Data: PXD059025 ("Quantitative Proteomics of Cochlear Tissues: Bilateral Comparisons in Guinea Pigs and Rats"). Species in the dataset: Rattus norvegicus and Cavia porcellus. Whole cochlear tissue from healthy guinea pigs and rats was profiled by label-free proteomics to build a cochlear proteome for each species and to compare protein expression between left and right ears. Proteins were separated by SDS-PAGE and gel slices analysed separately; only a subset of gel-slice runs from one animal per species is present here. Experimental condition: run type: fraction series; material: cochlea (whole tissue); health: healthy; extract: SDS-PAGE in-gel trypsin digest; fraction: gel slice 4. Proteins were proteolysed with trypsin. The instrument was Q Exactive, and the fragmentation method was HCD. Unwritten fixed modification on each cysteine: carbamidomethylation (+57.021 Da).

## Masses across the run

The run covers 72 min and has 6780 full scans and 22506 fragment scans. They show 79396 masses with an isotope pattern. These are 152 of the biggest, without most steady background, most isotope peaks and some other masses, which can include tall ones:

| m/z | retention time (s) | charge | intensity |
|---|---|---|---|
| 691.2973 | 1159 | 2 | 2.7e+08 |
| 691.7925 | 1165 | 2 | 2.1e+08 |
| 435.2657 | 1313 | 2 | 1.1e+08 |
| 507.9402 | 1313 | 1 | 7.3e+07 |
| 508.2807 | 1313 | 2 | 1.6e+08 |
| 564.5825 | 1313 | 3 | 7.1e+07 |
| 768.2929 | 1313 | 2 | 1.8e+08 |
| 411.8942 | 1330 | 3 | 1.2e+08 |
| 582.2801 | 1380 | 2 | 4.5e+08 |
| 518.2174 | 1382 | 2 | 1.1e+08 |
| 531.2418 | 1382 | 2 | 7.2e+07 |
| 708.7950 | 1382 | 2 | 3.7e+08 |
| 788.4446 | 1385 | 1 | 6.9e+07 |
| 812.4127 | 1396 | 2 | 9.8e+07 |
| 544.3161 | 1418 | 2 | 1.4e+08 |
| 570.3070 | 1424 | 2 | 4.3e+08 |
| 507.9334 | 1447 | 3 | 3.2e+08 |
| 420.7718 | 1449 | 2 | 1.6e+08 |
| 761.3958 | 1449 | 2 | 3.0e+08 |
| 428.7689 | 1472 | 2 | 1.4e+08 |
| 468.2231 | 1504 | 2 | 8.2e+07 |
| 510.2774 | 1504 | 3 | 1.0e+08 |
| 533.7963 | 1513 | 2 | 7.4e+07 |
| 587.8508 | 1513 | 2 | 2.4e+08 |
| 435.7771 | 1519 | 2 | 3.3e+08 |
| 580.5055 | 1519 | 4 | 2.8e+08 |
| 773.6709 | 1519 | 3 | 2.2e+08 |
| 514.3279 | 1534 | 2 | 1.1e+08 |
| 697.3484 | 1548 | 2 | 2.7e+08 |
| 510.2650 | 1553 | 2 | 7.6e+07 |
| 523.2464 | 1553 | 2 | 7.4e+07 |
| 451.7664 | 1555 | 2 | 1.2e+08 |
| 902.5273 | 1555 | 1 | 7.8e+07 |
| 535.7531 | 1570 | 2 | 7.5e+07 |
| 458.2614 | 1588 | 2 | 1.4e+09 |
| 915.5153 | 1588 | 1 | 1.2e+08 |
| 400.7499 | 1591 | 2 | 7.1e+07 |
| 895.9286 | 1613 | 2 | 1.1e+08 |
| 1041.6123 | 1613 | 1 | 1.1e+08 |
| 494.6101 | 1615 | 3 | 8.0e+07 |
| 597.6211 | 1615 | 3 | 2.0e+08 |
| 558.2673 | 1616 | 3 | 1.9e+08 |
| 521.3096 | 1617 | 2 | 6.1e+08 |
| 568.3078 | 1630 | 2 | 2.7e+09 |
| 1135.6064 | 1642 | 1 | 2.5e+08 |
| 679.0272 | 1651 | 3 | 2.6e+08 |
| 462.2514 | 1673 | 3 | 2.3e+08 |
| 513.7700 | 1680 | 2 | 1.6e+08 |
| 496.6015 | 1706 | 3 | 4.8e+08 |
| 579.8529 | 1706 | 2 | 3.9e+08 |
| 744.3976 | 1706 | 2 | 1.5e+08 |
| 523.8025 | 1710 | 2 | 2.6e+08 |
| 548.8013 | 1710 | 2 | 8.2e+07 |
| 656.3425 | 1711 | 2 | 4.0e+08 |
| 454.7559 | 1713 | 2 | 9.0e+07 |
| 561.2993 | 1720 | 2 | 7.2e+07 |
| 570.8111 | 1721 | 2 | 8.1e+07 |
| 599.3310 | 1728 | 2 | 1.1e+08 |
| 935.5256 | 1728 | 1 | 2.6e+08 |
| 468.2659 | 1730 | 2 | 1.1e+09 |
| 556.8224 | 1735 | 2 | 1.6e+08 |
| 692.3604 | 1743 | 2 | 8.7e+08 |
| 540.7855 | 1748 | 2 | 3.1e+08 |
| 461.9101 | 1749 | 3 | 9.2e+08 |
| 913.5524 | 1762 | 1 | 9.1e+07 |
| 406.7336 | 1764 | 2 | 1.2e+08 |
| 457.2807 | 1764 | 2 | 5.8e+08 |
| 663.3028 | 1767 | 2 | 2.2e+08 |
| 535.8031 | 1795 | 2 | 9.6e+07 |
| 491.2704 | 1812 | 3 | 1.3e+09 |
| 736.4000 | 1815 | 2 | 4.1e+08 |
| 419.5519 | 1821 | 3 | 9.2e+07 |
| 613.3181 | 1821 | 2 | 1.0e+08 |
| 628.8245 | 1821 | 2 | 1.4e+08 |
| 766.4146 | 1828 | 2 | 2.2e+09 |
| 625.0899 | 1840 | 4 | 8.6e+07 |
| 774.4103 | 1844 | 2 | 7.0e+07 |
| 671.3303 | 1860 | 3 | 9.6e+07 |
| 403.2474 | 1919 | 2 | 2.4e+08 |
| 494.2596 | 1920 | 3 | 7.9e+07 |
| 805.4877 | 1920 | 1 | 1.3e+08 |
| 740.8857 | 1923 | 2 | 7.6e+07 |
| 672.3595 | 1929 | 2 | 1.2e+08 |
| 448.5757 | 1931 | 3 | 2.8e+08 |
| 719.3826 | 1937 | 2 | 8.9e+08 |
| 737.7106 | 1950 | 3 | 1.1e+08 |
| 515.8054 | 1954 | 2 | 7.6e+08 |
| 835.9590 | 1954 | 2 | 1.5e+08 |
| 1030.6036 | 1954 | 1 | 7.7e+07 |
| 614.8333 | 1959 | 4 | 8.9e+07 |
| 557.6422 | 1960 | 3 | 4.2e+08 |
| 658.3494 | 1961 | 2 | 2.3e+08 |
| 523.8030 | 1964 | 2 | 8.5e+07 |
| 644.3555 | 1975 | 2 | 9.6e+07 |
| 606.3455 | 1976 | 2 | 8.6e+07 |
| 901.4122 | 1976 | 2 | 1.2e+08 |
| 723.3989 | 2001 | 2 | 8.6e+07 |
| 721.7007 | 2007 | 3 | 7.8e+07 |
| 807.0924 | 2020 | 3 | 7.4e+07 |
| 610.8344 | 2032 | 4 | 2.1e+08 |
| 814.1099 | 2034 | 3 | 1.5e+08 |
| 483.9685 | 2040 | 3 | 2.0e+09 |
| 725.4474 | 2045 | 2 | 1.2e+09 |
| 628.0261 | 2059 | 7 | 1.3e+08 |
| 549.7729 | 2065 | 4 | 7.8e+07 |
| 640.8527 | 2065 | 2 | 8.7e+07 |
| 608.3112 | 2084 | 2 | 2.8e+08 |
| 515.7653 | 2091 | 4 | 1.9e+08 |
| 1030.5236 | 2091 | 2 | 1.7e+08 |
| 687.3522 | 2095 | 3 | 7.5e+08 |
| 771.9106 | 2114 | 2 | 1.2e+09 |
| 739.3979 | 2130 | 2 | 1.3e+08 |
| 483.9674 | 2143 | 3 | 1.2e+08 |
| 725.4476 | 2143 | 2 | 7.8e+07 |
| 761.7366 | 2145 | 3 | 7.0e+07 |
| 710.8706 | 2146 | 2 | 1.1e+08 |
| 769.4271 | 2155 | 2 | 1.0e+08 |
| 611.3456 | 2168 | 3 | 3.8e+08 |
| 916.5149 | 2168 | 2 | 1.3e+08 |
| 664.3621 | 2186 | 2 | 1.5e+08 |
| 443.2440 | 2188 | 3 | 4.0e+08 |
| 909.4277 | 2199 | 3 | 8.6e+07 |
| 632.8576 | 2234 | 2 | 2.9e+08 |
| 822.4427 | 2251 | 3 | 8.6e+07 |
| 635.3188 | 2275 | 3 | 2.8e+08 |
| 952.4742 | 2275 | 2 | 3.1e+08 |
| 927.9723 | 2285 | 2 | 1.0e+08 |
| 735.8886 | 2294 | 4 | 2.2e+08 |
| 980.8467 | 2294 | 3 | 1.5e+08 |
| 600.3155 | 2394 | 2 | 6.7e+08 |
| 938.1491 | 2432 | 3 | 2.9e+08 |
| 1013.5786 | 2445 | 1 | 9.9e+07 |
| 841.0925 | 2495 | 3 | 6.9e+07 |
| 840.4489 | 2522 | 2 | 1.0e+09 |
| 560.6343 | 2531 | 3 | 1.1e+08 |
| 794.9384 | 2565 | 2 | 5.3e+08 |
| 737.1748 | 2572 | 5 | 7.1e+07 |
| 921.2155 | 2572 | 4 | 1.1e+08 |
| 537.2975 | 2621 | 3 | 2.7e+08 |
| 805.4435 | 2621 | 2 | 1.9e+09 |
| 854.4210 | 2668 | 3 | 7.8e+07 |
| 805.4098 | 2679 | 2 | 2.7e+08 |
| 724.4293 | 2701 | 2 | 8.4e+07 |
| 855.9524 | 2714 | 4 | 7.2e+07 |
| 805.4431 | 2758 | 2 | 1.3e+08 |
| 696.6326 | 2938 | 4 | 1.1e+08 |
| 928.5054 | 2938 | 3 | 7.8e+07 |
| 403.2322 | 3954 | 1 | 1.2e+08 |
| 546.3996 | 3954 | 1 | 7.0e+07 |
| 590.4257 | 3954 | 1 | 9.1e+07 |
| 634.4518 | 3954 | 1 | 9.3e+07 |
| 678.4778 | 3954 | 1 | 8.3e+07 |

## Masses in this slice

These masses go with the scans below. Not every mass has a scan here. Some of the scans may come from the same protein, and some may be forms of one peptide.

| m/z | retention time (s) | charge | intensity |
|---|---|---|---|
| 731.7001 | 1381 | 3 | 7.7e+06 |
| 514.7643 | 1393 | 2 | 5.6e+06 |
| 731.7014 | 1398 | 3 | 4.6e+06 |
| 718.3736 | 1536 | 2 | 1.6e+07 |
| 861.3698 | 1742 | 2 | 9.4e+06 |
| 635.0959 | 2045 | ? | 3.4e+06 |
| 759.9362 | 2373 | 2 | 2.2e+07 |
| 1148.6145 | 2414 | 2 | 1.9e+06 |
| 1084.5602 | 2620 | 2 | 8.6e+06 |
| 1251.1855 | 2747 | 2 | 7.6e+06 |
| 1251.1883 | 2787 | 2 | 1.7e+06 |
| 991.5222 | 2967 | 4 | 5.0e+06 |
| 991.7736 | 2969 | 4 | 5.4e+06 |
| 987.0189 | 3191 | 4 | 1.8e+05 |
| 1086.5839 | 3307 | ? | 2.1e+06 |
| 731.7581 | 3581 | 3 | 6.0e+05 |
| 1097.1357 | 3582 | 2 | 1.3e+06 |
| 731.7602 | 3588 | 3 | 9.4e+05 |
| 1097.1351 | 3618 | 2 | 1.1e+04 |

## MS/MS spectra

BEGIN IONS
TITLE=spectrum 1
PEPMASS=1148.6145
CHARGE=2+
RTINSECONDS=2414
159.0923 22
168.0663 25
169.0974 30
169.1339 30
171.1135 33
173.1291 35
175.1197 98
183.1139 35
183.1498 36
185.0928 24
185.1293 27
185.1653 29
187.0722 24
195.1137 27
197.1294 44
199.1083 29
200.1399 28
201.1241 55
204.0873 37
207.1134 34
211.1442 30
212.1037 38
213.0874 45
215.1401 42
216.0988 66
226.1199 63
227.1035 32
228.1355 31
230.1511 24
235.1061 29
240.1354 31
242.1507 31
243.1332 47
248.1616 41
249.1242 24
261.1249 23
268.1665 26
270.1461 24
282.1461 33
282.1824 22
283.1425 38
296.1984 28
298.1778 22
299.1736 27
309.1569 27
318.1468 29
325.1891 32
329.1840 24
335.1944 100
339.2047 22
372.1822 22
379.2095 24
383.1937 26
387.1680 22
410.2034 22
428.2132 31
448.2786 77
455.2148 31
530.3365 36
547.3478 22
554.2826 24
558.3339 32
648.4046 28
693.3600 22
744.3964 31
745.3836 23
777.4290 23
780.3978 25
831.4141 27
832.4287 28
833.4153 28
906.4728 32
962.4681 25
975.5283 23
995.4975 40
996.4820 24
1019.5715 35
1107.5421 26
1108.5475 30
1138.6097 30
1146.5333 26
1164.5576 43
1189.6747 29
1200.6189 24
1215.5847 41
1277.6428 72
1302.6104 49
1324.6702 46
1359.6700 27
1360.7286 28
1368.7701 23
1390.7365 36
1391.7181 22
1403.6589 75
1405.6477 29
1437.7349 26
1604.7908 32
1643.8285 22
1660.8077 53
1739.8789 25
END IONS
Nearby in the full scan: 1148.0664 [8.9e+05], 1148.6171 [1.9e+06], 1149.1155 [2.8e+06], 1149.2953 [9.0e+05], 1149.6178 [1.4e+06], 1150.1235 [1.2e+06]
Leading candidate: KTSQIGESFEGILEETVISTK [99%]
Labelled peaks:
335.1944 → y3
448.2786 → y4
1277.6428 → b12
1164.5576 → b11
248.1616 → y2
530.3365 → a5
1390.7365 → b13
1019.5715 → y9
558.3339 → b5
906.4728 → y8
744.3964 → b7
428.2132 → b4-17
1108.5475 → b10 13C
1189.6747 → y11
648.4046 → y6
832.4287 → y15-18^2
299.1736 → b3-18
831.4141 → b8
1146.5333 → b11-18
1107.5421 → b10
329.1840 → SQI internal
230.1511 → b2
554.2826 → b10^2
777.4290 → y7
547.3478 → y5

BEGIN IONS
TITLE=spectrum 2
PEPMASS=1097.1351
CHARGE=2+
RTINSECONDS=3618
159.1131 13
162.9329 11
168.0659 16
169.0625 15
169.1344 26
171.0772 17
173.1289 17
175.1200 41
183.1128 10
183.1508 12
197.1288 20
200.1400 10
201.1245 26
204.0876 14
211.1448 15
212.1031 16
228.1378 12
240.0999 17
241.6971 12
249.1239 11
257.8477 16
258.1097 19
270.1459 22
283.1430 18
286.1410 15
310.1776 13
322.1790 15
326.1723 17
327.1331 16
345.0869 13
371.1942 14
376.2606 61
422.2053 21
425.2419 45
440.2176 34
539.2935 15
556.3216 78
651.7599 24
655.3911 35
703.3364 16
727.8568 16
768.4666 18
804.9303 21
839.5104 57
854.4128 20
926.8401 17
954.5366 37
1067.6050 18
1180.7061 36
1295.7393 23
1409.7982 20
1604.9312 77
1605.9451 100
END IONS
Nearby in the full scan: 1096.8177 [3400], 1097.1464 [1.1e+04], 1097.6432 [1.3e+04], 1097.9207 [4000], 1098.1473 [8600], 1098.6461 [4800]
Leading candidate: SISTSLPVLDLIDAIVPNAVR [99%]
Labelled peaks:
1605.9451 → y15 13C
556.3216 → y5
1604.9312 → y15
839.5104 → y8
425.2419 → PVLD internal
175.1200 → y1
954.5366 → y9
1180.7061 → y11
655.3911 → y6
169.1344 → PV-28 internal
201.1245 → b2
1295.7393 → y12
270.1459 → b3-18
197.1288 → PV internal
283.1430 → PNA internal
768.4666 → y7
1067.6050 → y10
173.1289 → a2
212.1031 → PN internal
539.2935 → y5-17
211.1448 → LP internal
371.1942 → b4-18
183.1508 → LP-28 internal
183.1128 → b2-18

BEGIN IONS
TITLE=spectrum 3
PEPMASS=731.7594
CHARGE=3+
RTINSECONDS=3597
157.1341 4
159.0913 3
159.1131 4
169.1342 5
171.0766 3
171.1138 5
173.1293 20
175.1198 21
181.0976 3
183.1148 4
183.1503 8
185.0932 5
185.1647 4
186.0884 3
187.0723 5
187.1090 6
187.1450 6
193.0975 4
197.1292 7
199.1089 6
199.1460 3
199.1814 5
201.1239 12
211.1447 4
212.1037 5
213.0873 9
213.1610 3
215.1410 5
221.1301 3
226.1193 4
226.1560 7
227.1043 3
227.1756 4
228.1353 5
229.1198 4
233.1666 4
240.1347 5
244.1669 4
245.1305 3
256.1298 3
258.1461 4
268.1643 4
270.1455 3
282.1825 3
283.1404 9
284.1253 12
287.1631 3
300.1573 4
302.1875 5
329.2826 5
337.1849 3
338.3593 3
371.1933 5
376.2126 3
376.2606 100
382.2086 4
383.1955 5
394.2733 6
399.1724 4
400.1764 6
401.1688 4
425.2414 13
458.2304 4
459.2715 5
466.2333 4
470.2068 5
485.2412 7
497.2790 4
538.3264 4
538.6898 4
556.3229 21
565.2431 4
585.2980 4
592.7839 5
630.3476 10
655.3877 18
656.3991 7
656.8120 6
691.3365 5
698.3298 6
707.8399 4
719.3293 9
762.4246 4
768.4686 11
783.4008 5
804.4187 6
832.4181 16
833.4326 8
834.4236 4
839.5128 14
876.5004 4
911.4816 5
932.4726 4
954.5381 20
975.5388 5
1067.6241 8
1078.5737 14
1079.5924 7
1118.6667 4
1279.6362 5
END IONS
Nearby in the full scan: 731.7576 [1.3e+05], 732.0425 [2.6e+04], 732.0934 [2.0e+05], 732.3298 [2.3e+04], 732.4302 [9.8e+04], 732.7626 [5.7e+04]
Same neutral mass as scan 2, at another charge and at about the same time. The peaks in common include scan 2's b2, y1, y5, y6, y7, y8, y9 and y10.
Leading candidate: SISTSLPVLDLIDAIVPNAVR [90%]
Labelled peaks:
556.3229 → y5
175.1198 → y1
173.1293 → a2
954.5381 → y9
655.3877 → y6
839.5128 → y8
425.2414 → PVLD internal
201.1239 → b2
768.4686 → y7
283.1404 → PNA internal
1067.6241 → y10
459.2715 → y4
371.1933 → b4-18
538.3264 → PVLDL internal
300.1573 → IDA internal
183.1148 → b2-18
458.2304 → b5-18
382.2086 → VPNA internal
270.1455 → b3-18

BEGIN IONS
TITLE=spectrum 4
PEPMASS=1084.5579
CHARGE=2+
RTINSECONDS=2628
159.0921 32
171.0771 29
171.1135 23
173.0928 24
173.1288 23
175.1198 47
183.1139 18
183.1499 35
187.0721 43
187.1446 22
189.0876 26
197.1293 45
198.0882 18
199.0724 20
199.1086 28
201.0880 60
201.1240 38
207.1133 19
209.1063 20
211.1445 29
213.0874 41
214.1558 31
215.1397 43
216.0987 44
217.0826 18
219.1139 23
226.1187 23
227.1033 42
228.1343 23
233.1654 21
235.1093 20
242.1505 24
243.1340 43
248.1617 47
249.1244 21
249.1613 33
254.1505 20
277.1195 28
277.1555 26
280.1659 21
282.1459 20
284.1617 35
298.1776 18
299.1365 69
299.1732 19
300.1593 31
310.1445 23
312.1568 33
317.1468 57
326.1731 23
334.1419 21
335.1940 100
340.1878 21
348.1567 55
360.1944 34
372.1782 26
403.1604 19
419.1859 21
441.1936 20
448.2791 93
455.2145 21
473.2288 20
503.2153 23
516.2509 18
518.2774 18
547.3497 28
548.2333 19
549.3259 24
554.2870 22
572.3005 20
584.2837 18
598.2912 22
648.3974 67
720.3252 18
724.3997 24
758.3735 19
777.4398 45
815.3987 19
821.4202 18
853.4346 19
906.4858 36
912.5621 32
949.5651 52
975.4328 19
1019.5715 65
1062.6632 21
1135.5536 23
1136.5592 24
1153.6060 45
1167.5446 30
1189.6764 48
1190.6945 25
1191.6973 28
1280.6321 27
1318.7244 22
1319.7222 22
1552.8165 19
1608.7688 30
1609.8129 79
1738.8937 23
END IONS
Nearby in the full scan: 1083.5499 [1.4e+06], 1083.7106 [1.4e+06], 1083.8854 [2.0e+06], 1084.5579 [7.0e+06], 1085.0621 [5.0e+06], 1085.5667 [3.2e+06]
Against scan 1, this peptide measures about 128.11 Da lighter. The peaks in common include scan 1's y3, y4, y5, y6, y7, y8, y9 and y11.
Leading candidate: TSQIGESFEGILEETVISTK [99%]
Labelled peaks:
335.1940 → y3
448.2791 → y4
299.1365 → b3-18
648.3974 → y6
1019.5715 → y9
317.1468 → b3
1189.6764 → y11
248.1617 → y2
777.4398 → y7
906.4858 → y8
300.1593 → IGE internal
171.0771 → b2-18
547.3497 → y5
189.0876 → b2
372.1782 → LEE internal
724.3997 → y13-18^2
1738.8937 → y16
1319.7222 → y12 13C
1318.7244 → y12
598.2912 → b6-18
334.1419 → FEG internal
473.2288 → LEET internal
282.1459 → IGE-18 internal
1552.8165 → y14
299.1732 → QIG internal

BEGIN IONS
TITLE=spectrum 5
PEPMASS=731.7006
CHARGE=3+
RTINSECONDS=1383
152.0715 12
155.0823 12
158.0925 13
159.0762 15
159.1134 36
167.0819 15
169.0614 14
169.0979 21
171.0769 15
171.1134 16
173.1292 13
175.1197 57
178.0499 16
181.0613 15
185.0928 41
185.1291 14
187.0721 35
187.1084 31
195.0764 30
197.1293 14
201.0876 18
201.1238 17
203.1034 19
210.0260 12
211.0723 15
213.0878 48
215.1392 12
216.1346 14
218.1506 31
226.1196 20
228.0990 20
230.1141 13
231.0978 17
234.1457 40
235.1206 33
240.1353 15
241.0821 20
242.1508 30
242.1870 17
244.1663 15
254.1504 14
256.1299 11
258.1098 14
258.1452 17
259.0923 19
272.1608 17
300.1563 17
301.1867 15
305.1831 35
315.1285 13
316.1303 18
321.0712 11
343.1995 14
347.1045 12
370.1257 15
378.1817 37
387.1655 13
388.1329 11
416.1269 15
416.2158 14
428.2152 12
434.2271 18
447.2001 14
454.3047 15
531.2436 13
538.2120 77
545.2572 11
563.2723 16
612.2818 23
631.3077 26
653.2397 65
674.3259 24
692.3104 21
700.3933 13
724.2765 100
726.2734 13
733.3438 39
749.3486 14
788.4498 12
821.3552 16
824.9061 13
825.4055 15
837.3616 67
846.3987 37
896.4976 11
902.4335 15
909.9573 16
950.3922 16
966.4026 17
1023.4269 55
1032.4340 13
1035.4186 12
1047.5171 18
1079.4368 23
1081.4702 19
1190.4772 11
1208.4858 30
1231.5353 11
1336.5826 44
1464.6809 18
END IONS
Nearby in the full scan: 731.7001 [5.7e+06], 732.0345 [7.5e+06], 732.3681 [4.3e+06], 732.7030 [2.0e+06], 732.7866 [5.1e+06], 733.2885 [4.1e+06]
Leading candidate: VSSTGLALKKEEEEEEEASK [99%]
Labelled peaks:
1336.5826 → y11
234.1457 → y2
159.1134 → a2
305.1831 → y3
187.1084 → b2
1208.4858 → y10
242.1508 → GLA internal
1079.4368 → y9
692.3104 → y6
169.0979 → b2-18
434.2271 → y4
1047.5171 → y19^2
1464.6809 → y12
272.1608 → TGL internal
950.3922 → y8
909.9573 → y16^2
563.2723 → y5
821.3552 → y7
825.4055 → y14^2 13C
254.1504 → TGL-18 internal
416.2158 → y4-18
343.1995 → TGLA internal
216.1346 → y2-18
824.9061 → y14^2
1190.4772 → y10-18
256.1299 → b3-18
545.2572 → y5-18

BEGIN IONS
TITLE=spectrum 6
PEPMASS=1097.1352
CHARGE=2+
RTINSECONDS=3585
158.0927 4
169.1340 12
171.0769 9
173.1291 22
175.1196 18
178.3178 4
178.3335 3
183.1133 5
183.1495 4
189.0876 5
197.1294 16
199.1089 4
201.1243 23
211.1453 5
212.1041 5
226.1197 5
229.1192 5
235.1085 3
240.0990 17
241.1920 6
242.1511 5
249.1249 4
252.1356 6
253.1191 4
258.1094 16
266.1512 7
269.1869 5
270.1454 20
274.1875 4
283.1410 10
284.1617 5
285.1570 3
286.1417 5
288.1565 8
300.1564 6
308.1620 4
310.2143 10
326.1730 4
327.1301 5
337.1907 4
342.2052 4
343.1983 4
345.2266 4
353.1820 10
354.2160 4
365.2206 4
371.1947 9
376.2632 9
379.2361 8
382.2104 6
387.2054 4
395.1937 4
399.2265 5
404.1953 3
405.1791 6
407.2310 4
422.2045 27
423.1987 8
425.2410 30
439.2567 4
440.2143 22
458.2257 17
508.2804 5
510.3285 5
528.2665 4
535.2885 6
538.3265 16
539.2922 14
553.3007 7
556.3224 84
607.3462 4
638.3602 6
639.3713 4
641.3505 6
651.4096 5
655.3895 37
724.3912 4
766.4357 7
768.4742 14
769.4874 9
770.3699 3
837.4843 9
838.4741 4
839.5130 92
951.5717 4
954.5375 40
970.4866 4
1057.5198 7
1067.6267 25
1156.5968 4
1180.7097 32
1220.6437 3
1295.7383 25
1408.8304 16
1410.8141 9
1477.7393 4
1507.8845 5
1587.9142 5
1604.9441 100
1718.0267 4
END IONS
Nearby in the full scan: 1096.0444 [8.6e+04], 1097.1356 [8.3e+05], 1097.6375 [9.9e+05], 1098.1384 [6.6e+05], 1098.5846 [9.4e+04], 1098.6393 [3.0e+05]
Same precursor as scan 2. The peaks in common include that scan's y6, y7, y8, y9, y10, y11, y12 and y15.
Leading candidate: SISTSLPVLDLIDAIVPNAVR [99%]
Labelled peaks:
1604.9441 → y15
839.5130 → y8
556.3224 → y5
954.5375 → y9
655.3895 → y6
1180.7097 → y11
425.2410 → PVLD internal
1067.6267 → y10
1295.7383 → y12
201.1243 → b2
173.1291 → a2
270.1454 → b3-18
175.1196 → y1
458.2257 → b5-18
1408.8304 → y13
538.3265 → PVLDL internal
197.1294 → PV internal
539.2922 → y5-17
768.4742 → y7
169.1340 → PV-28 internal
283.1410 → PNA internal
310.2143 → LPV internal
371.1947 → b4-18
171.0769 → ST-18 internal
288.1565 → b3
382.2104 → VPNA internal
638.3602 → y6-17
300.1564 → IDA internal
651.4096 → PVLDLI internal
212.1041 → PN internal
183.1133 → b2-18
229.1192 → LD internal
399.2265 → TSLP internal
189.0876 → ST internal
1507.8845 → y14
211.1453 → LP internal
1587.9142 → y15-17
639.3713 → y12-18^2
342.2052 → LDL internal
183.1495 → LP-28 internal
1718.0267 → y16
158.0927 → y1-17
345.2266 → y3
274.1875 → y2
285.1570 → NAV internal

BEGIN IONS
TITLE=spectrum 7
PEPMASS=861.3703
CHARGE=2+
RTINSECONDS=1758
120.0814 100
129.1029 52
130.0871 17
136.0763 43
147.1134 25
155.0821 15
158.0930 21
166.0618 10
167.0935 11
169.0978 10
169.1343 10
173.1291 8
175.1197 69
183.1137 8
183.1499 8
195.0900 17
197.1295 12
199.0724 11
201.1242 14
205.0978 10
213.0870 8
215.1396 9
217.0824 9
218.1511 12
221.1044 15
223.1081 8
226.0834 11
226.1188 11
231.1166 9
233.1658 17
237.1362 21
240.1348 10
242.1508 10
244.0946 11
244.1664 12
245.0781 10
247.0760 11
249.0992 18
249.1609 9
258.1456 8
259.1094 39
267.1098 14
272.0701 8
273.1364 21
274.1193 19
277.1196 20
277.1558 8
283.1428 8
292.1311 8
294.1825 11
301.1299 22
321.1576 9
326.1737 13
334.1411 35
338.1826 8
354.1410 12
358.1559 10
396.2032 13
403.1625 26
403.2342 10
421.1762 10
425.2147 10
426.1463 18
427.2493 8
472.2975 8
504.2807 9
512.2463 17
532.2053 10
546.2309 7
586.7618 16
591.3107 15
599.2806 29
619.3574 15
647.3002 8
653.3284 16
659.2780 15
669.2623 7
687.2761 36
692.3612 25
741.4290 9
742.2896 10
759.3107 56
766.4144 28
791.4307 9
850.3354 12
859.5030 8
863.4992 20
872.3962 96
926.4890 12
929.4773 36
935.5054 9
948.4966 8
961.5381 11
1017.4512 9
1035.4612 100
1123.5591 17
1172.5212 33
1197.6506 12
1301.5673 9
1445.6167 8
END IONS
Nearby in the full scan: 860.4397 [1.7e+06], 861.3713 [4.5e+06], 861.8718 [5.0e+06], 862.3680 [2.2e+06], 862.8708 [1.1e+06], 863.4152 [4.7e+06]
Leading candidate: [Acetyl]-SFGSEHYLCSSSYR [99%]
Labelled peaks:
1035.4612 → y8
120.0814 → immonium F
872.3962 → y7
175.1197 → y1
759.3107 → y6
136.0763 → immonium Y
259.1094 → b2-18
687.2761 → b6
334.1411 → b3
1172.5212 → y9
599.2806 → y5
403.1625 → b4-18
301.1299 → HY internal
158.0930 → y1-17
273.1364 → HY-28 internal
277.1196 → b2
274.1193 → FGS-18 internal
249.0992 → EH-18 internal
512.2463 → y4
586.7618 → y9^2
659.2780 → a6
267.1098 → EH internal
850.3354 → b7
354.1410 → SEH internal
199.0724 → SE-18 internal
421.1762 → b4
425.2147 → y3
532.2053 → b5-18
742.2896 → y6-17
205.0978 → FG internal
1301.5673 → y10
1017.4512 → y8-18
217.0824 → SE internal
321.1576 → y2-17
249.1609 → YL-28 internal
1445.6167 → y12
277.1558 → YL internal
292.1311 → FGS internal
338.1826 → y2
669.2623 → b6-18

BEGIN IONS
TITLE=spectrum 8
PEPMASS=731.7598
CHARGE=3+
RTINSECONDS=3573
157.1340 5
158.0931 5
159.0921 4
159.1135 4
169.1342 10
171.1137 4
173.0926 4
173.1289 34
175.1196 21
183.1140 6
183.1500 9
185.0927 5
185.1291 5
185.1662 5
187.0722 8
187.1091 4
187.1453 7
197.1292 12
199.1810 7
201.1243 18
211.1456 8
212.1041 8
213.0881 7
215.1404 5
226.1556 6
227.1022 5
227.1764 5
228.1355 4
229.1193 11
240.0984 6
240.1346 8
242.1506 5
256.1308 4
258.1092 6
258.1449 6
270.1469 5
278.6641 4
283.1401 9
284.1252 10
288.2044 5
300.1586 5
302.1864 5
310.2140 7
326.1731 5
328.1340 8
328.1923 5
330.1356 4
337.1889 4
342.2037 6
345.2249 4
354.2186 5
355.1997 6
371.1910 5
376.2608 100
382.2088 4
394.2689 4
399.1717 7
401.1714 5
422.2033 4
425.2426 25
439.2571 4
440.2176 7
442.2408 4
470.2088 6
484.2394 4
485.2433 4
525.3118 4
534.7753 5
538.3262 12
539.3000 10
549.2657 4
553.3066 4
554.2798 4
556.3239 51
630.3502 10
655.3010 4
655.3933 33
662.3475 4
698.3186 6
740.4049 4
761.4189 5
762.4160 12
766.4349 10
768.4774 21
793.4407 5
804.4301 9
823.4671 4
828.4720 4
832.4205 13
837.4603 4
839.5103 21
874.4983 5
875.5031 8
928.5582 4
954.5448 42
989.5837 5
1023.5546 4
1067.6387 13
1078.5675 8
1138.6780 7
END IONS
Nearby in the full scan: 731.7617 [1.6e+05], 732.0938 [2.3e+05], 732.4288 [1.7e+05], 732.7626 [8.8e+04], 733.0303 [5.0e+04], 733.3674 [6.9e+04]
The same precursor as scan 3 and at about the same time. Shared peaks include scan 3's b2, y1, y5, y6, y7, y8, y9 and y10.
Leading candidate: SISTSLPVLDLIDAIVPNAVR [90%]
Labelled peaks:
556.3239 → y5
954.5448 → y9
173.1289 → a2
655.3933 → y6
425.2426 → PVLD internal
175.1196 → y1
768.4774 → y7
839.5103 → y8
201.1243 → b2
1067.6387 → y10
538.3262 → PVLDL internal
539.3000 → y5-17
283.1401 → PNA internal
310.2140 → LPV internal
342.2037 → LDL internal
183.1140 → b2-18
270.1469 → b3-18
371.1910 → b4-18
300.1586 → IDA internal
328.1923 → y6^2
158.0931 → y1-17
278.6641 → y5^2
442.2408 → y4-17
382.2088 → VPNA internal
525.3118 → y10-18^2
345.2249 → y3

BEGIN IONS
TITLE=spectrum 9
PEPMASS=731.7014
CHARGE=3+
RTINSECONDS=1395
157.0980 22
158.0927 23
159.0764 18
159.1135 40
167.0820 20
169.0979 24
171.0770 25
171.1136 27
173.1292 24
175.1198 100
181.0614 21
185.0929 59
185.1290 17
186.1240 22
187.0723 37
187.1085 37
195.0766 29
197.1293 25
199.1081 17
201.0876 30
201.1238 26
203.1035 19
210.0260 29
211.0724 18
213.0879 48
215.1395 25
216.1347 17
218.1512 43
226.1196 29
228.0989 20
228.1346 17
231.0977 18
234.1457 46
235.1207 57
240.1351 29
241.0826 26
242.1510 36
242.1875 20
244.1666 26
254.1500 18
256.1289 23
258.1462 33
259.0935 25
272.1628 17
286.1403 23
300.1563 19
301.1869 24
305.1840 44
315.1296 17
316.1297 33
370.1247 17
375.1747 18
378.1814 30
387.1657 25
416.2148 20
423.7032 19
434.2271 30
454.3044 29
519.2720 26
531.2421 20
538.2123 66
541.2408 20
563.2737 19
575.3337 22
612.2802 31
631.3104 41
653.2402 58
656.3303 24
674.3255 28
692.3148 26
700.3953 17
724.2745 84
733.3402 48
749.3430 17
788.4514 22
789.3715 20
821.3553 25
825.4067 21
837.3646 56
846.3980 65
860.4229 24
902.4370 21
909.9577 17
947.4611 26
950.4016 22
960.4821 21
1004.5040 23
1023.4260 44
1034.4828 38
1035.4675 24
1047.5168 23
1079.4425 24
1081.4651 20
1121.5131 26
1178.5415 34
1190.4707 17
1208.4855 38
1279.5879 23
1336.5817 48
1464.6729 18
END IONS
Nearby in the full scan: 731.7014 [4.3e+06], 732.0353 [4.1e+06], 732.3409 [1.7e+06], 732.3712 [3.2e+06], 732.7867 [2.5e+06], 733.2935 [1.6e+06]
Same precursor as scan 5 and at about the same time. The peaks in common include that scan's y7, y8, y9, y10, y11, y12, y16^2 and y19^2.
Leading candidate: VSSTGLALKKEEEEEEEASK [99%]
Labelled peaks:
1336.5817 → y11
234.1457 → y2
305.1840 → y3
159.1135 → a2
1208.4855 → y10
187.1085 → b2
242.1510 → GLA internal
434.2271 → y4
692.3148 → y6
821.3553 → y7
169.0979 → b2-18
1079.4425 → y9
1047.5168 → y19^2
256.1289 → b3-18
950.4016 → y8
960.4821 → y17^2
416.2148 → y4-18
563.2737 → y5
254.1500 → TGL-18 internal
1464.6729 → y12
216.1347 → y2-18
909.9577 → y16^2
1190.4707 → y10-18
272.1628 → TGL internal

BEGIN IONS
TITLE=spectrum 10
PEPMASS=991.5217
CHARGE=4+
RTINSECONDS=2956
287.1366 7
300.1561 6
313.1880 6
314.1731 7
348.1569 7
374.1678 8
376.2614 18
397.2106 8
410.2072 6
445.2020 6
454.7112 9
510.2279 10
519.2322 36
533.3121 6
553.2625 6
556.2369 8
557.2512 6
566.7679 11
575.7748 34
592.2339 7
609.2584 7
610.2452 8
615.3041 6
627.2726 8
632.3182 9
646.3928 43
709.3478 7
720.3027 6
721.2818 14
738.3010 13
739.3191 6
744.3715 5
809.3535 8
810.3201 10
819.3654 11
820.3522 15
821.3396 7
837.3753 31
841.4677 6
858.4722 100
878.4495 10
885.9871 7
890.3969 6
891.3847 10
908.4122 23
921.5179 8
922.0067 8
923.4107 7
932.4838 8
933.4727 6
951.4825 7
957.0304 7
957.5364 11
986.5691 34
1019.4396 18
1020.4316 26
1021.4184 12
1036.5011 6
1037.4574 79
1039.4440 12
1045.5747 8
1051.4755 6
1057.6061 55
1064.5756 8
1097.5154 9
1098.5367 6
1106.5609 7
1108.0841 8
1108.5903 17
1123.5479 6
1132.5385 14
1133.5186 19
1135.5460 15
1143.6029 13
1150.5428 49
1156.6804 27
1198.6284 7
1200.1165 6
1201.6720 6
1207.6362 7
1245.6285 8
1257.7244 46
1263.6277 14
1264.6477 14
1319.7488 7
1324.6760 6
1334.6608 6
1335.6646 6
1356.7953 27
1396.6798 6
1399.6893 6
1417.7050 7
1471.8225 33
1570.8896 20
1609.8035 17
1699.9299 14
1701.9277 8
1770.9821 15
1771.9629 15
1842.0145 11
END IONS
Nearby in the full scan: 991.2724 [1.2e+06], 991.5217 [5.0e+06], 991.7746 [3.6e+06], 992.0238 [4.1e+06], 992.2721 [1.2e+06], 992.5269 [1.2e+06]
Leading candidate: QVHDEEVAELLATLQASSQAAAEVDVTVAKPDLSSALR with an M+1 precursor [98%]
Labelled peaks:
858.4722 → y8
1037.4574 → b9
1057.6061 → y10
1150.5428 → b10
1257.7244 → y12
646.3928 → y6
519.2322 → b9^2
986.5691 → y9
575.7748 → b10^2
1471.8225 → y14
837.3753 → b7
1156.6804 → y11
1356.7953 → y13
1020.4316 → b9-17
908.4122 → b8
1570.8896 → y15
1133.5186 → b10-17
1019.4396 → b9-18
1108.5903 → y22^2 13C
820.3522 → b7-17
1770.9821 → y17
1699.9299 → y16
1132.5385 → b10-18
1263.6277 → b11
721.2818 → b6-17
738.3010 → b6
1143.6029 → y23^2
957.5364 → y19^2 13C
819.3654 → b7-18
1842.0145 → y18
566.7679 → b10-18^2
510.2279 → b9-18^2
891.3847 → b8-17
632.3182 → b11^2
454.7112 → b8^2
1064.5756 → y21^2
921.5179 → y18^2
374.1678 → QASS internal
1108.0841 → y22^2
1245.6285 → y36^3
957.0304 → y19^2
592.2339 → b5-17
609.2584 → b5
709.3478 → b13-18^2
1207.6362 → y24^2
1417.7050 → b13-18
1198.6284 → y24-18^2
314.1731 → AEL internal
885.9871 → y17^2
287.1366 → QAS internal
1334.6608 → b12
1335.6646 → b12 13C
841.4677 → y16-18^2
890.3969 → b8-18
300.1561 → EVA internal
1123.5479 → b22-17^2
533.3121 → y5
313.1880 → LQA internal
720.3027 → b6-18

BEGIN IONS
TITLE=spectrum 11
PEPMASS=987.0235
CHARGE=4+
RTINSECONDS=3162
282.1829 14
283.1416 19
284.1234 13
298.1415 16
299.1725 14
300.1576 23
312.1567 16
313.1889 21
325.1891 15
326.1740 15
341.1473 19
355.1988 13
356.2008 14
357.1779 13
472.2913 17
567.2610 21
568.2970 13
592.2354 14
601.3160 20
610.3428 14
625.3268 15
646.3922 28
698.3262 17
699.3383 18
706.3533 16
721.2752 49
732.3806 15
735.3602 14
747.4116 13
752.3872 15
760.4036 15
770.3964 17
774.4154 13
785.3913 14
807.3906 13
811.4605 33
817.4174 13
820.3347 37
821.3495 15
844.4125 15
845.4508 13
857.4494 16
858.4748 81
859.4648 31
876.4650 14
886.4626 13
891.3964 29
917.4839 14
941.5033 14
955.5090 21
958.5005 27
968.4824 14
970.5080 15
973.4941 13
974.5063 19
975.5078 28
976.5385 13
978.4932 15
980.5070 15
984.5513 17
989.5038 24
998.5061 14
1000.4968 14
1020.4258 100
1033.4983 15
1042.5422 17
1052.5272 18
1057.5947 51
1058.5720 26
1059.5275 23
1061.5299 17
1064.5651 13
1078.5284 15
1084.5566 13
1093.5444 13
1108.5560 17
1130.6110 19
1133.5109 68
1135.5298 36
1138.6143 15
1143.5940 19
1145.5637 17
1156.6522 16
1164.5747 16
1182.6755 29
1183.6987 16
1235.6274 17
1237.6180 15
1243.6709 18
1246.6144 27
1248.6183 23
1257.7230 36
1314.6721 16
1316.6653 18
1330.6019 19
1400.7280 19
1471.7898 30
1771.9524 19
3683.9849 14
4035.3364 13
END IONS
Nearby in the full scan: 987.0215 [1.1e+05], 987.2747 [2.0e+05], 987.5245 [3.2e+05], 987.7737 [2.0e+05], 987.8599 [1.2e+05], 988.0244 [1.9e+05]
Leading candidate: [Gln->pyro-Glu]-QVHDEEVAELLATLQASSQAAAEVDVTVAKPDLSSALR [90%]
Labelled peaks:
1020.4258 → b9
858.4748 → y8
1133.5109 → b10
1057.5947 → y10
721.2752 → b6
820.3347 → b7
1257.7230 → y12
1471.7898 → y14
891.3964 → b8
646.3922 → y6
1246.6144 → b11
300.1576 → EVA internal
567.2610 → b10^2
313.1889 → LQA internal
1143.5940 → y23^2
1052.5272 → b20^2
1042.5422 → y31^3
1156.6522 → y11
1314.6721 → y26^2
1237.6180 → b24^2
592.2354 → b5
1064.5651 → y21^2

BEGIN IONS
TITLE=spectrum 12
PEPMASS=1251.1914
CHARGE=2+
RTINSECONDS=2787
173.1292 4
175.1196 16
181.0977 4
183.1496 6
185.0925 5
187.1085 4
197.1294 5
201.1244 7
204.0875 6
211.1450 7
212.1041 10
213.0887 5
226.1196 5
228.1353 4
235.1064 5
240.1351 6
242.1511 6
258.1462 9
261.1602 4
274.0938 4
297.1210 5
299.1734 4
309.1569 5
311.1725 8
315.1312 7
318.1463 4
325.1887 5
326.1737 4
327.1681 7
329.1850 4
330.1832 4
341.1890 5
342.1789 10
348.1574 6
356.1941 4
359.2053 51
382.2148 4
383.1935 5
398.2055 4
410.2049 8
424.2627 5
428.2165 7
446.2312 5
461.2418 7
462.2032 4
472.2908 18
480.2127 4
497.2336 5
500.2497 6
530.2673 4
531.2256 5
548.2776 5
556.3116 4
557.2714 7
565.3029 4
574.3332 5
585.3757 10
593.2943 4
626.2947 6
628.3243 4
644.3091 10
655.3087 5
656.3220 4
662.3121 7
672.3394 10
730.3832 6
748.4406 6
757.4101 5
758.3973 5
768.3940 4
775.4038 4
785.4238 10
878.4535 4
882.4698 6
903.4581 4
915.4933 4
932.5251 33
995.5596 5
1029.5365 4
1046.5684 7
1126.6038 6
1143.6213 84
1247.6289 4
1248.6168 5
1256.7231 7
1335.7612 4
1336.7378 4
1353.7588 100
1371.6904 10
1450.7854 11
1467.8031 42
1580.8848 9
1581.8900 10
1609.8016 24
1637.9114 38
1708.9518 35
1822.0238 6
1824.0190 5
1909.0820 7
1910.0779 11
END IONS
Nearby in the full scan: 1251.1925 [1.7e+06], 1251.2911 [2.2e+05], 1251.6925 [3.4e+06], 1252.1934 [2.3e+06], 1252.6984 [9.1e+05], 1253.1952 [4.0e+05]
Leading candidate: FSTSGLSIAGLNPLPNPSYLLPSR [90%]
Labelled peaks:
1353.7588 → y12
1143.6213 → y10
359.2053 → y3
1467.8031 → y13
1637.9114 → y15
1708.9518 → y16
932.5251 → y8
472.2908 → y4
175.1196 → y1
1450.7854 → y13-17
1910.0779 → y18 13C
342.1789 → y3-17
1581.8900 → y14 13C
212.1041 → NP internal
672.3394 → PNPSYL internal
585.3757 → y5
1580.8848 → y14
258.1462 → SGL internal
662.3121 → b7-18
1046.5684 → y9
201.1244 → LS internal
211.1450 → PL internal
461.2418 → PSYL internal
1909.0820 → y18
1822.0238 → y17
240.1351 → SGL-18 internal
242.1511 → IAG internal
348.1574 → PSY internal
748.4406 → y6
1126.6038 → y10-17
183.1496 → PL-28 internal
325.1887 → LNP internal
185.0925 → PS internal
235.1064 → b2
309.1569 → PNP internal
593.2943 → b6
1335.7612 → y12-18
173.1292 → LS-28 internal
565.3029 → a6
775.4038 → b8-18
1029.5365 → y9-17
228.1353 → LN internal
903.4581 → b10-18
318.1463 → b3-18
1336.7378 → y12-17
462.2032 → b5-18
329.1850 → SIAG internal
356.1941 → AGLN internal
480.2127 → b5
915.4933 → y8-17

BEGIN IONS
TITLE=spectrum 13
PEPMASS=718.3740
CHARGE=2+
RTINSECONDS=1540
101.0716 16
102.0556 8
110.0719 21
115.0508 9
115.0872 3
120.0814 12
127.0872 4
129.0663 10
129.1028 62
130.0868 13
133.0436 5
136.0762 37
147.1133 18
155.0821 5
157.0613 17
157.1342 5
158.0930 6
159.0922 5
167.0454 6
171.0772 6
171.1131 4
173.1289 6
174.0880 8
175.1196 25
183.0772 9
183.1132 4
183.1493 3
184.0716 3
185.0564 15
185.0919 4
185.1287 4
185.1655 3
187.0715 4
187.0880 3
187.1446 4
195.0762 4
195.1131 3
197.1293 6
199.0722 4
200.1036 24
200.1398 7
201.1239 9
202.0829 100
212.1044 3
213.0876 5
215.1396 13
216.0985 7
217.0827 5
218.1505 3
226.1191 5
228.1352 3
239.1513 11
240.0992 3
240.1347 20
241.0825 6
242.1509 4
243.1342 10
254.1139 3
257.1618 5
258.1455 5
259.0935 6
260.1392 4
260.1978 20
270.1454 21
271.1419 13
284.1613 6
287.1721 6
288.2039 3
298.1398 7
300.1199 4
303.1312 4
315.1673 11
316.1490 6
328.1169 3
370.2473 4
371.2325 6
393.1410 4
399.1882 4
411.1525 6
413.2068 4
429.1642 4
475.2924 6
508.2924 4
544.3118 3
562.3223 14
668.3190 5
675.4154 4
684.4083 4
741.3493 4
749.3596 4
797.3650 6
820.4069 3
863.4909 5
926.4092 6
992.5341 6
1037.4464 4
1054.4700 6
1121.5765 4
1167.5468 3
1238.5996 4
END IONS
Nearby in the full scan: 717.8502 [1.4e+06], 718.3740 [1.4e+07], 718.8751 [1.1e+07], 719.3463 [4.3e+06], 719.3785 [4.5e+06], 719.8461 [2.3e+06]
Leading candidate: SNIEESTISSQKI [99%]
Labelled peaks:
202.0829 → b2
260.1978 → y2
101.0716 → immonium Q
185.0564 → b2-17
562.3223 → y5
315.1673 → b3
102.0556 → immonium E
174.0880 → a2
298.1398 → b3-17
475.2924 → y4
287.1721 → a3
992.5341 → y9
371.2325 → y3-17
863.4909 → y8
1121.5765 → y10
675.4154 → y6
303.1312 → SSQ internal
370.2473 → y3-18
184.0716 → b2-18
544.3118 → y5-18

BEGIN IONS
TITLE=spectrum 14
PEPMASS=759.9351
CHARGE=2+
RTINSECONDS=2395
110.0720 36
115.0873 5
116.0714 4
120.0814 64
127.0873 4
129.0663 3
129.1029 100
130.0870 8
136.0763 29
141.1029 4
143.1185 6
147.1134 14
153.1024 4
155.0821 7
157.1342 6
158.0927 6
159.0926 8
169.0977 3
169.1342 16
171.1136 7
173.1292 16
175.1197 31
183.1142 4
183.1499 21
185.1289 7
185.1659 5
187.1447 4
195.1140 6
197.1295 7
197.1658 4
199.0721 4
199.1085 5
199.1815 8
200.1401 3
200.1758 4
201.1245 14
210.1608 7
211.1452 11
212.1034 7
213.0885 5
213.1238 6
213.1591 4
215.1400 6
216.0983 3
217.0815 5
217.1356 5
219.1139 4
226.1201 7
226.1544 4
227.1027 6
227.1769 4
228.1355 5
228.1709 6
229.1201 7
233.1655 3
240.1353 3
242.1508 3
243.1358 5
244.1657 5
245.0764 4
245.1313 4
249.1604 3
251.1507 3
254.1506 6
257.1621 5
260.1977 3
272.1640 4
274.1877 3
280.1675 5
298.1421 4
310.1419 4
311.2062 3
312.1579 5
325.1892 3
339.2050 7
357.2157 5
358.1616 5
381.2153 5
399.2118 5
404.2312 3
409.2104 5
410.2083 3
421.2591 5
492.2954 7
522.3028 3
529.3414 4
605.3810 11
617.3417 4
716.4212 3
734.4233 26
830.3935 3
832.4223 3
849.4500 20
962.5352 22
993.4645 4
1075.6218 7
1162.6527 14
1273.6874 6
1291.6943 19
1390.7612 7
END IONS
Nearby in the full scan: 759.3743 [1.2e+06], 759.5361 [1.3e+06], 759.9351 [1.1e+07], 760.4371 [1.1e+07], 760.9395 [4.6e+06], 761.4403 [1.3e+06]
Leading candidate: KVESLLDELAFVR [99%]
Labelled peaks:
120.0814 → immonium F
175.1197 → y1
734.4233 → y6
962.5352 → y8
849.4500 → y7
1291.6943 → y11
1162.6527 → y10
605.3810 → y5
211.1452 → b2-17
1075.6218 → y9
339.2050 → b3-18
210.1608 → b2-18
492.2954 → y4
1390.7612 → y12
228.1709 → b2
158.0927 → y1-17
1273.6874 → y11-18
358.1616 → LDE internal
257.1621 → y2-17
357.2157 → b3
421.2591 → y3
200.1758 → a2
274.1877 → y2
832.4223 → y7-17
404.2312 → y3-17

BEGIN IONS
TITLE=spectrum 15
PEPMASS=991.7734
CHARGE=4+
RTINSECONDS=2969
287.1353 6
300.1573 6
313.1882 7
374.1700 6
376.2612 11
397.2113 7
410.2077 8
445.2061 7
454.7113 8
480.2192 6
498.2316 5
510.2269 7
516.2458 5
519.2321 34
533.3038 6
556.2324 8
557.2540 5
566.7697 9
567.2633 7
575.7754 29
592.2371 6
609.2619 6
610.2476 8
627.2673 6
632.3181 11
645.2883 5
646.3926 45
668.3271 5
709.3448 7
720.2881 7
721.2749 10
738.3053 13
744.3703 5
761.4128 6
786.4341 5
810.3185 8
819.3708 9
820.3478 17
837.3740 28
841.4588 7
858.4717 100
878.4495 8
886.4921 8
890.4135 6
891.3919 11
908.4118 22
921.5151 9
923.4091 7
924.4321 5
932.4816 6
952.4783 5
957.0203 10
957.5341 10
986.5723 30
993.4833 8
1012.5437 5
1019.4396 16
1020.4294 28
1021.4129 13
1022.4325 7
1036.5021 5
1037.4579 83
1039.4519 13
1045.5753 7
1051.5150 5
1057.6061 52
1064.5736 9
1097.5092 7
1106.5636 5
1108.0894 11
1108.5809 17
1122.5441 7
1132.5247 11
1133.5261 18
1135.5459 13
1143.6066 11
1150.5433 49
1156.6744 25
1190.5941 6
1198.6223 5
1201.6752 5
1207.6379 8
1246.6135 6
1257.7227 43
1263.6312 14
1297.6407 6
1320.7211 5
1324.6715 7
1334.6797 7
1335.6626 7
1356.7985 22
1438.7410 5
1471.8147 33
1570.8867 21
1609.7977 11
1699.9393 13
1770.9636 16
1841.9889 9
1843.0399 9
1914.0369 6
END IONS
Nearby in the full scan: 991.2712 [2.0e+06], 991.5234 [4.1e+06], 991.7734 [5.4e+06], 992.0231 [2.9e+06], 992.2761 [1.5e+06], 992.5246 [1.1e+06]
Leading candidate: QVHDEEVAELLATLQASSQAAAEVDVTVAKPDLSSALR with an M+2 precursor [98%]
Labelled peaks:
858.4717 → y8
1037.4579 → b9
1057.6061 → y10
1150.5433 → b10
646.3926 → y6
1257.7227 → y12
519.2321 → b9^2
1471.8147 → y14
986.5723 → y9
575.7754 → b10^2
1020.4294 → b9-17
837.3740 → b7
1156.6744 → y11
908.4118 → b8
1356.7985 → y13
1570.8867 → y15
1133.5261 → b10-17
820.3478 → b7-17
1019.4396 → b9-18
1770.9636 → y17
1263.6312 → b11
738.3053 → b6
1699.9393 → y16
891.3919 → b8-17
632.3181 → b11^2
1143.6066 → y23^2
1108.0894 → y22^2
1132.5247 → b10-18
957.0203 → y19^2
721.2749 → b6-17
819.3708 → b7-18
1841.9889 → y18
921.5151 → y18^2
566.7697 → b10-18^2
1064.5736 → y21^2
1207.6379 → y24^2
454.7113 → b8^2
510.2269 → b9-18^2
1122.5441 → a10
1334.6797 → b12
709.3448 → b13-18^2
567.2633 → b10-17^2
841.4588 → y16-18^2
313.1882 → LQA internal
720.2881 → b6-18
480.2192 → b4
609.2619 → b5
374.1700 → QASS internal
890.4135 → b8-18
287.1353 → QAS internal
761.4128 → y7
300.1573 → EVA internal
592.2371 → b5-17
1246.6135 → b11-17
533.3038 → y5
1012.5437 → y20-17^2
1198.6223 → y24-18^2
952.4783 → b18-18^2

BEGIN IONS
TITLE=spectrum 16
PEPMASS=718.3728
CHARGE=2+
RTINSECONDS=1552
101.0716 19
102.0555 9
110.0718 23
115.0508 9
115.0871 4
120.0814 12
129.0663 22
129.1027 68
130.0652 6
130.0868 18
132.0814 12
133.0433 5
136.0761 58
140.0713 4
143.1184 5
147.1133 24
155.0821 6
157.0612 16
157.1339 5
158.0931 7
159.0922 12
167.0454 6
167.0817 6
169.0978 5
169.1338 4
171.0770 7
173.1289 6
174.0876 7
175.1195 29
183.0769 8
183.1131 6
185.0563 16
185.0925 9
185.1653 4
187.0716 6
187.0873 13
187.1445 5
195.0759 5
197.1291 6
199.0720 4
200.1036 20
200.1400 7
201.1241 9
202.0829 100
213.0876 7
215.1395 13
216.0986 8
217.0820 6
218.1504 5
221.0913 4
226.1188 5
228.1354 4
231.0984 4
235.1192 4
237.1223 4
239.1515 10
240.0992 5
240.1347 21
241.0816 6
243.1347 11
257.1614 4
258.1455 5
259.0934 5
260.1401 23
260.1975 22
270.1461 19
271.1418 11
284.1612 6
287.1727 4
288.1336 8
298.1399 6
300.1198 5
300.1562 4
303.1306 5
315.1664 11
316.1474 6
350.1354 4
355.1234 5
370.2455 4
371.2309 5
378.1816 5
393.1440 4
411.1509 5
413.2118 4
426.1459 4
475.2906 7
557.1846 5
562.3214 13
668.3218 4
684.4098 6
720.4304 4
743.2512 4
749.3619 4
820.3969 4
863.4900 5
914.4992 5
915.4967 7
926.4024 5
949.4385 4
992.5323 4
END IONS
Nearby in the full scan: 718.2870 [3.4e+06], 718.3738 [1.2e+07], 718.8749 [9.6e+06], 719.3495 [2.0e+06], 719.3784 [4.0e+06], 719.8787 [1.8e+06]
The same precursor as scan 13 and at about the same time. Recurring here: scan 13's b2, b3, y2, y4, y5, y8 and y9.
Leading candidate: SNIEESTISSQKI [99%]
Labelled peaks:
202.0829 → b2
260.1975 → y2
101.0716 → immonium Q
185.0563 → b2-17
562.3214 → y5
315.1664 → b3
102.0555 → immonium E
174.0876 → a2
475.2906 → y4
298.1399 → b3-17
371.2309 → y3-17
863.4900 → y8
370.2455 → y3-18
287.1727 → a3
992.5323 → y9

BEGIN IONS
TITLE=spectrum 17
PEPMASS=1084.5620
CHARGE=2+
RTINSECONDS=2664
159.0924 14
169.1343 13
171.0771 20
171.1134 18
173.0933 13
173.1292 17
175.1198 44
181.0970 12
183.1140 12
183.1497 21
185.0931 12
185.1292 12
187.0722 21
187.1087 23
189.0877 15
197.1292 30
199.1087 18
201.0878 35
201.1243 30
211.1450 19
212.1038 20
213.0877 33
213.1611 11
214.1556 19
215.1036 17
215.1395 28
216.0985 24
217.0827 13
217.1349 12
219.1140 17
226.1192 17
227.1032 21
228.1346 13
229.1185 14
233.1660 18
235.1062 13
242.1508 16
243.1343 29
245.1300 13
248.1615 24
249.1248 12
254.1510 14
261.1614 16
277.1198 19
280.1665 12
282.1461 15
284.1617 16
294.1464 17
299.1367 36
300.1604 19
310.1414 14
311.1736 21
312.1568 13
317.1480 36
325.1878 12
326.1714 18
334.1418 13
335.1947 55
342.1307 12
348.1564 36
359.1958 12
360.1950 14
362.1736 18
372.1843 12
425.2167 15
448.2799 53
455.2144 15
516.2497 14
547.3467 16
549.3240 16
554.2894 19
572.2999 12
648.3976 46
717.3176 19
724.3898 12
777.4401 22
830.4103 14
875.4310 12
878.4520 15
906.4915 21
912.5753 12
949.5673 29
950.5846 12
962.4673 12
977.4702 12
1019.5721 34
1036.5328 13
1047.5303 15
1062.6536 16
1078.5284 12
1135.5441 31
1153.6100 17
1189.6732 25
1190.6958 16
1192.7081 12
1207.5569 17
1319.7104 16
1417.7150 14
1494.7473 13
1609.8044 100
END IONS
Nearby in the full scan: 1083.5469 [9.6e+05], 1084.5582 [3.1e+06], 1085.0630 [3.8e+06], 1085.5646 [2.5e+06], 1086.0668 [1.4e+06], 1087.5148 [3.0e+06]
The same precursor as scan 4. The peaks in common include scan 4's y3, y4, y5, y6, y7, y8, y9 and y11.
Leading candidate: TSQIGESFEGILEETVISTK [99%]
Labelled peaks:
335.1947 → y3
448.2799 → y4
648.3976 → y6
317.1480 → b3
299.1367 → b3-18
1019.5721 → y9
1189.6732 → y11
248.1615 → y2
777.4401 → y7
906.4915 → y8
171.0771 → b2-18
547.3467 → y5
189.0877 → b2
334.1418 → FEG internal
724.3898 → y13-18^2

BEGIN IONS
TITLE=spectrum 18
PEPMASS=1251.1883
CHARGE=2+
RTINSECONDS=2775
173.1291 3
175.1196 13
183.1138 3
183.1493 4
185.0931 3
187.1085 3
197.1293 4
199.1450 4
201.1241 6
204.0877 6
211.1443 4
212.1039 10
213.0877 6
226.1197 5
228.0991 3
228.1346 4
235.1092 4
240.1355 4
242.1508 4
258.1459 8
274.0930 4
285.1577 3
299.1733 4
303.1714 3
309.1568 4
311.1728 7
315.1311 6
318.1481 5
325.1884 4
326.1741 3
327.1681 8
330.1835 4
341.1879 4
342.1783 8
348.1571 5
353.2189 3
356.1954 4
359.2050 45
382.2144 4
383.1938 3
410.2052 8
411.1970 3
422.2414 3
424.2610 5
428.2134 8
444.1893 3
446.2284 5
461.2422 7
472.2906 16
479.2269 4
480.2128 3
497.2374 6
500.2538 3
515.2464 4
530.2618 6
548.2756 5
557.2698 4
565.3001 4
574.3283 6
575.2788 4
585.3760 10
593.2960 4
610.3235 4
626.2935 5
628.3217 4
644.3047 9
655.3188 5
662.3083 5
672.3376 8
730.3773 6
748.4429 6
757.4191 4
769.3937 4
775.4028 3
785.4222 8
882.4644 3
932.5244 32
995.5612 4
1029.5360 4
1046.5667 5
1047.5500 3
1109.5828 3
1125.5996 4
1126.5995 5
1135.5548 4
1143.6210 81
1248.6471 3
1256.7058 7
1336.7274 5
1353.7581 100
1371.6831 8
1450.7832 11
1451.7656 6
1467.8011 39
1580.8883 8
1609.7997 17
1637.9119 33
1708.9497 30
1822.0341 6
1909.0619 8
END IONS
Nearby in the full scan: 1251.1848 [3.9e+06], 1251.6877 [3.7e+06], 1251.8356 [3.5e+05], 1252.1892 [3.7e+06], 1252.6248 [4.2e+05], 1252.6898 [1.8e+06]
Same precursor as scan 12 and at about the same time. Shared peaks include that scan's y10, y12, y13, y14, y15, y16, y17 and y18.
Leading candidate: FSTSGLSIAGLNPLPNPSYLLPSR [99%]
Labelled peaks:
1353.7581 → y12
1143.6210 → y10
359.2050 → y3
1467.8011 → y13
1637.9119 → y15
932.5244 → y8
1708.9497 → y16
472.2906 → y4
175.1196 → y1
1450.7832 → y13-17
585.3760 → y5
212.1039 → NP internal
672.3376 → PNPSYL internal
258.1459 → SGL internal
342.1783 → y3-17
1909.0619 → y18
1580.8883 → y14
461.2422 → PSYL internal
1256.7058 → y11
201.1241 → LS internal
748.4429 → y6
574.3283 → PSYLL internal
1822.0341 → y17
348.1571 → PSY internal
1126.5995 → y10-17
1046.5667 → y9
1336.7274 → y12-17
318.1481 → b3-18
593.2960 → b6
211.1443 → PL internal
183.1493 → PL-28 internal
235.1092 → b2
228.1346 → LN internal
1029.5360 → y9-17
240.1355 → SGL-18 internal
242.1508 → IAG internal
565.3001 → a6
325.1884 → LNP internal
309.1568 → PNP internal
356.1954 → AGLN internal
480.2128 → b5
183.1138 → LS-18 internal
422.2414 → NPLP internal
775.4028 → b8-18
173.1291 → LS-28 internal
185.0931 → PS internal
285.1577 → GLN internal

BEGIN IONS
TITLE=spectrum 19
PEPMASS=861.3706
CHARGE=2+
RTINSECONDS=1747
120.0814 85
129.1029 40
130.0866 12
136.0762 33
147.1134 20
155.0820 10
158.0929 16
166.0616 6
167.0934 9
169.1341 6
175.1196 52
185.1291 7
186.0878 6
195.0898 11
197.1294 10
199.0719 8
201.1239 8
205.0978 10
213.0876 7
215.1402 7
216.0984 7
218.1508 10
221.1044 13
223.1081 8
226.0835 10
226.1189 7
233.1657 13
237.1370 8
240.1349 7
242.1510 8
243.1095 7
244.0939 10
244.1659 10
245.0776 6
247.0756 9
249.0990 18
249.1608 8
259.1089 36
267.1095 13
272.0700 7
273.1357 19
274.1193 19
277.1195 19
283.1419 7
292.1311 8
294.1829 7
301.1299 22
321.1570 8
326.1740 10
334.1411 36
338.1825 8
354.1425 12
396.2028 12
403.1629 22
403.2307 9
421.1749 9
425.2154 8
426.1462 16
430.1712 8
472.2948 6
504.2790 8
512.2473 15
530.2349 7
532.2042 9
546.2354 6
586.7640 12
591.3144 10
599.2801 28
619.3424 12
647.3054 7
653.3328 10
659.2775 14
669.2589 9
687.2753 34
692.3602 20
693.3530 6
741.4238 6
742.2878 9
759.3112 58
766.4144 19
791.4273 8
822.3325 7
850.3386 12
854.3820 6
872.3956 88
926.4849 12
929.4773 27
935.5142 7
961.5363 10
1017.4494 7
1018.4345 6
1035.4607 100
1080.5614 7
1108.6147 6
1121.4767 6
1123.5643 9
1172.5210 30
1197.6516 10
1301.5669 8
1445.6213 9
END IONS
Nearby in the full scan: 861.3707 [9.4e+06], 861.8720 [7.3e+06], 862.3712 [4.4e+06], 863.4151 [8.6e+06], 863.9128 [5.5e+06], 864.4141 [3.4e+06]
Same precursor as scan 7 and at about the same time. The peaks in common include that scan's y5, y6, y7, y8, y9, y9^2, y10 and y12.
Leading candidate: [Acetyl]-SFGSEHYLCSSSYR [99%]
Labelled peaks:
1035.4607 → y8
872.3956 → y7
120.0814 → immonium F
759.3112 → y6
175.1196 → y1
259.1089 → b2-18
334.1411 → b3
687.2753 → b6
136.0762 → immonium Y
1172.5210 → y9
599.2801 → y5
301.1299 → HY internal
403.1629 → b4-18
277.1195 → b2
274.1193 → FGS-18 internal
273.1357 → HY-28 internal
249.0990 → EH-18 internal
158.0929 → y1-17
512.2473 → y4
659.2775 → a6
267.1095 → EH internal
850.3386 → b7
586.7640 → y9^2
354.1425 → SEH internal
205.0978 → FG internal
421.1749 → b4
669.2589 → b6-18
742.2878 → y6-17
532.2042 → b5-18
1445.6213 → y12
321.1570 → y2-17
292.1311 → FGS internal
1301.5669 → y10
425.2154 → y3
338.1825 → y2
430.1712 → EHY internal
1017.4494 → y8-18
1018.4345 → y8-17
854.3820 → y7-18

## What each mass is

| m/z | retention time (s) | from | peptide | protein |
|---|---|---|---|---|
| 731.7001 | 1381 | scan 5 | VSSTGLALKKEEEEEEEASK | INA |
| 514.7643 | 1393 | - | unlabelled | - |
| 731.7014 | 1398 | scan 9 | VSSTGLALKKEEEEEEEASK | INA |
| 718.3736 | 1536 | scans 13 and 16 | SNIEESTISSQKI | INA |
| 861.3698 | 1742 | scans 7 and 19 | [Acetyl]-SFGSEHYLCSSSYR | INA |
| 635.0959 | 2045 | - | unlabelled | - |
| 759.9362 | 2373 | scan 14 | KVESLLDELAFVR | INA |
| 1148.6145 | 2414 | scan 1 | KTSQIGESFEGILEETVISTK | INA |
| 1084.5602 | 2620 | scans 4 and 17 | TSQIGESFEGILEETVISTK | INA |
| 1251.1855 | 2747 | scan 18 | FSTSGLSIAGLNPLPNPSYLLPSR | INA |
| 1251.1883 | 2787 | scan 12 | FSTSGLSIAGLNPLPNPSYLLPSR | INA |
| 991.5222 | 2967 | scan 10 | QVHDEEVAELLATLQASSQAAAEVDVTVAKPDLSSALR with an M+1 precursor | INA |
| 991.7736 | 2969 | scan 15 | QVHDEEVAELLATLQASSQAAAEVDVTVAKPDLSSALR with an M+2 precursor | INA |
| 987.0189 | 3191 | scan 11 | [Gln->pyro-Glu]-QVHDEEVAELLATLQASSQAAAEVDVTVAKPDLSSALR | INA |
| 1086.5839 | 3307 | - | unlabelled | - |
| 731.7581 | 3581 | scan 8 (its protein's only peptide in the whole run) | SISTSLPVLDLIDAIVPNAVR | PLS1 (rests on one peptide) |
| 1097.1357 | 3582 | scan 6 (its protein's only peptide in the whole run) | SISTSLPVLDLIDAIVPNAVR | PLS1 (rests on one peptide) |
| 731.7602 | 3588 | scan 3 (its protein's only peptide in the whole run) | SISTSLPVLDLIDAIVPNAVR | PLS1 (rests on one peptide) |
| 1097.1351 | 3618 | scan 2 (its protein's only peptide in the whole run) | SISTSLPVLDLIDAIVPNAVR | PLS1 (rests on one peptide) |

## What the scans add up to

- Scans 1, 4, 5, 7, 9, 10, 11, 12, 13, 14, 15, 16, 17, 18 and 19: 8 peptides of Internexin neuronal intermediate filament protein alpha (INA, H0V286). These scans cover residues 2-15, 216-266, 407-430, 439-458, 463-483 and 488-500 of its 500 residues.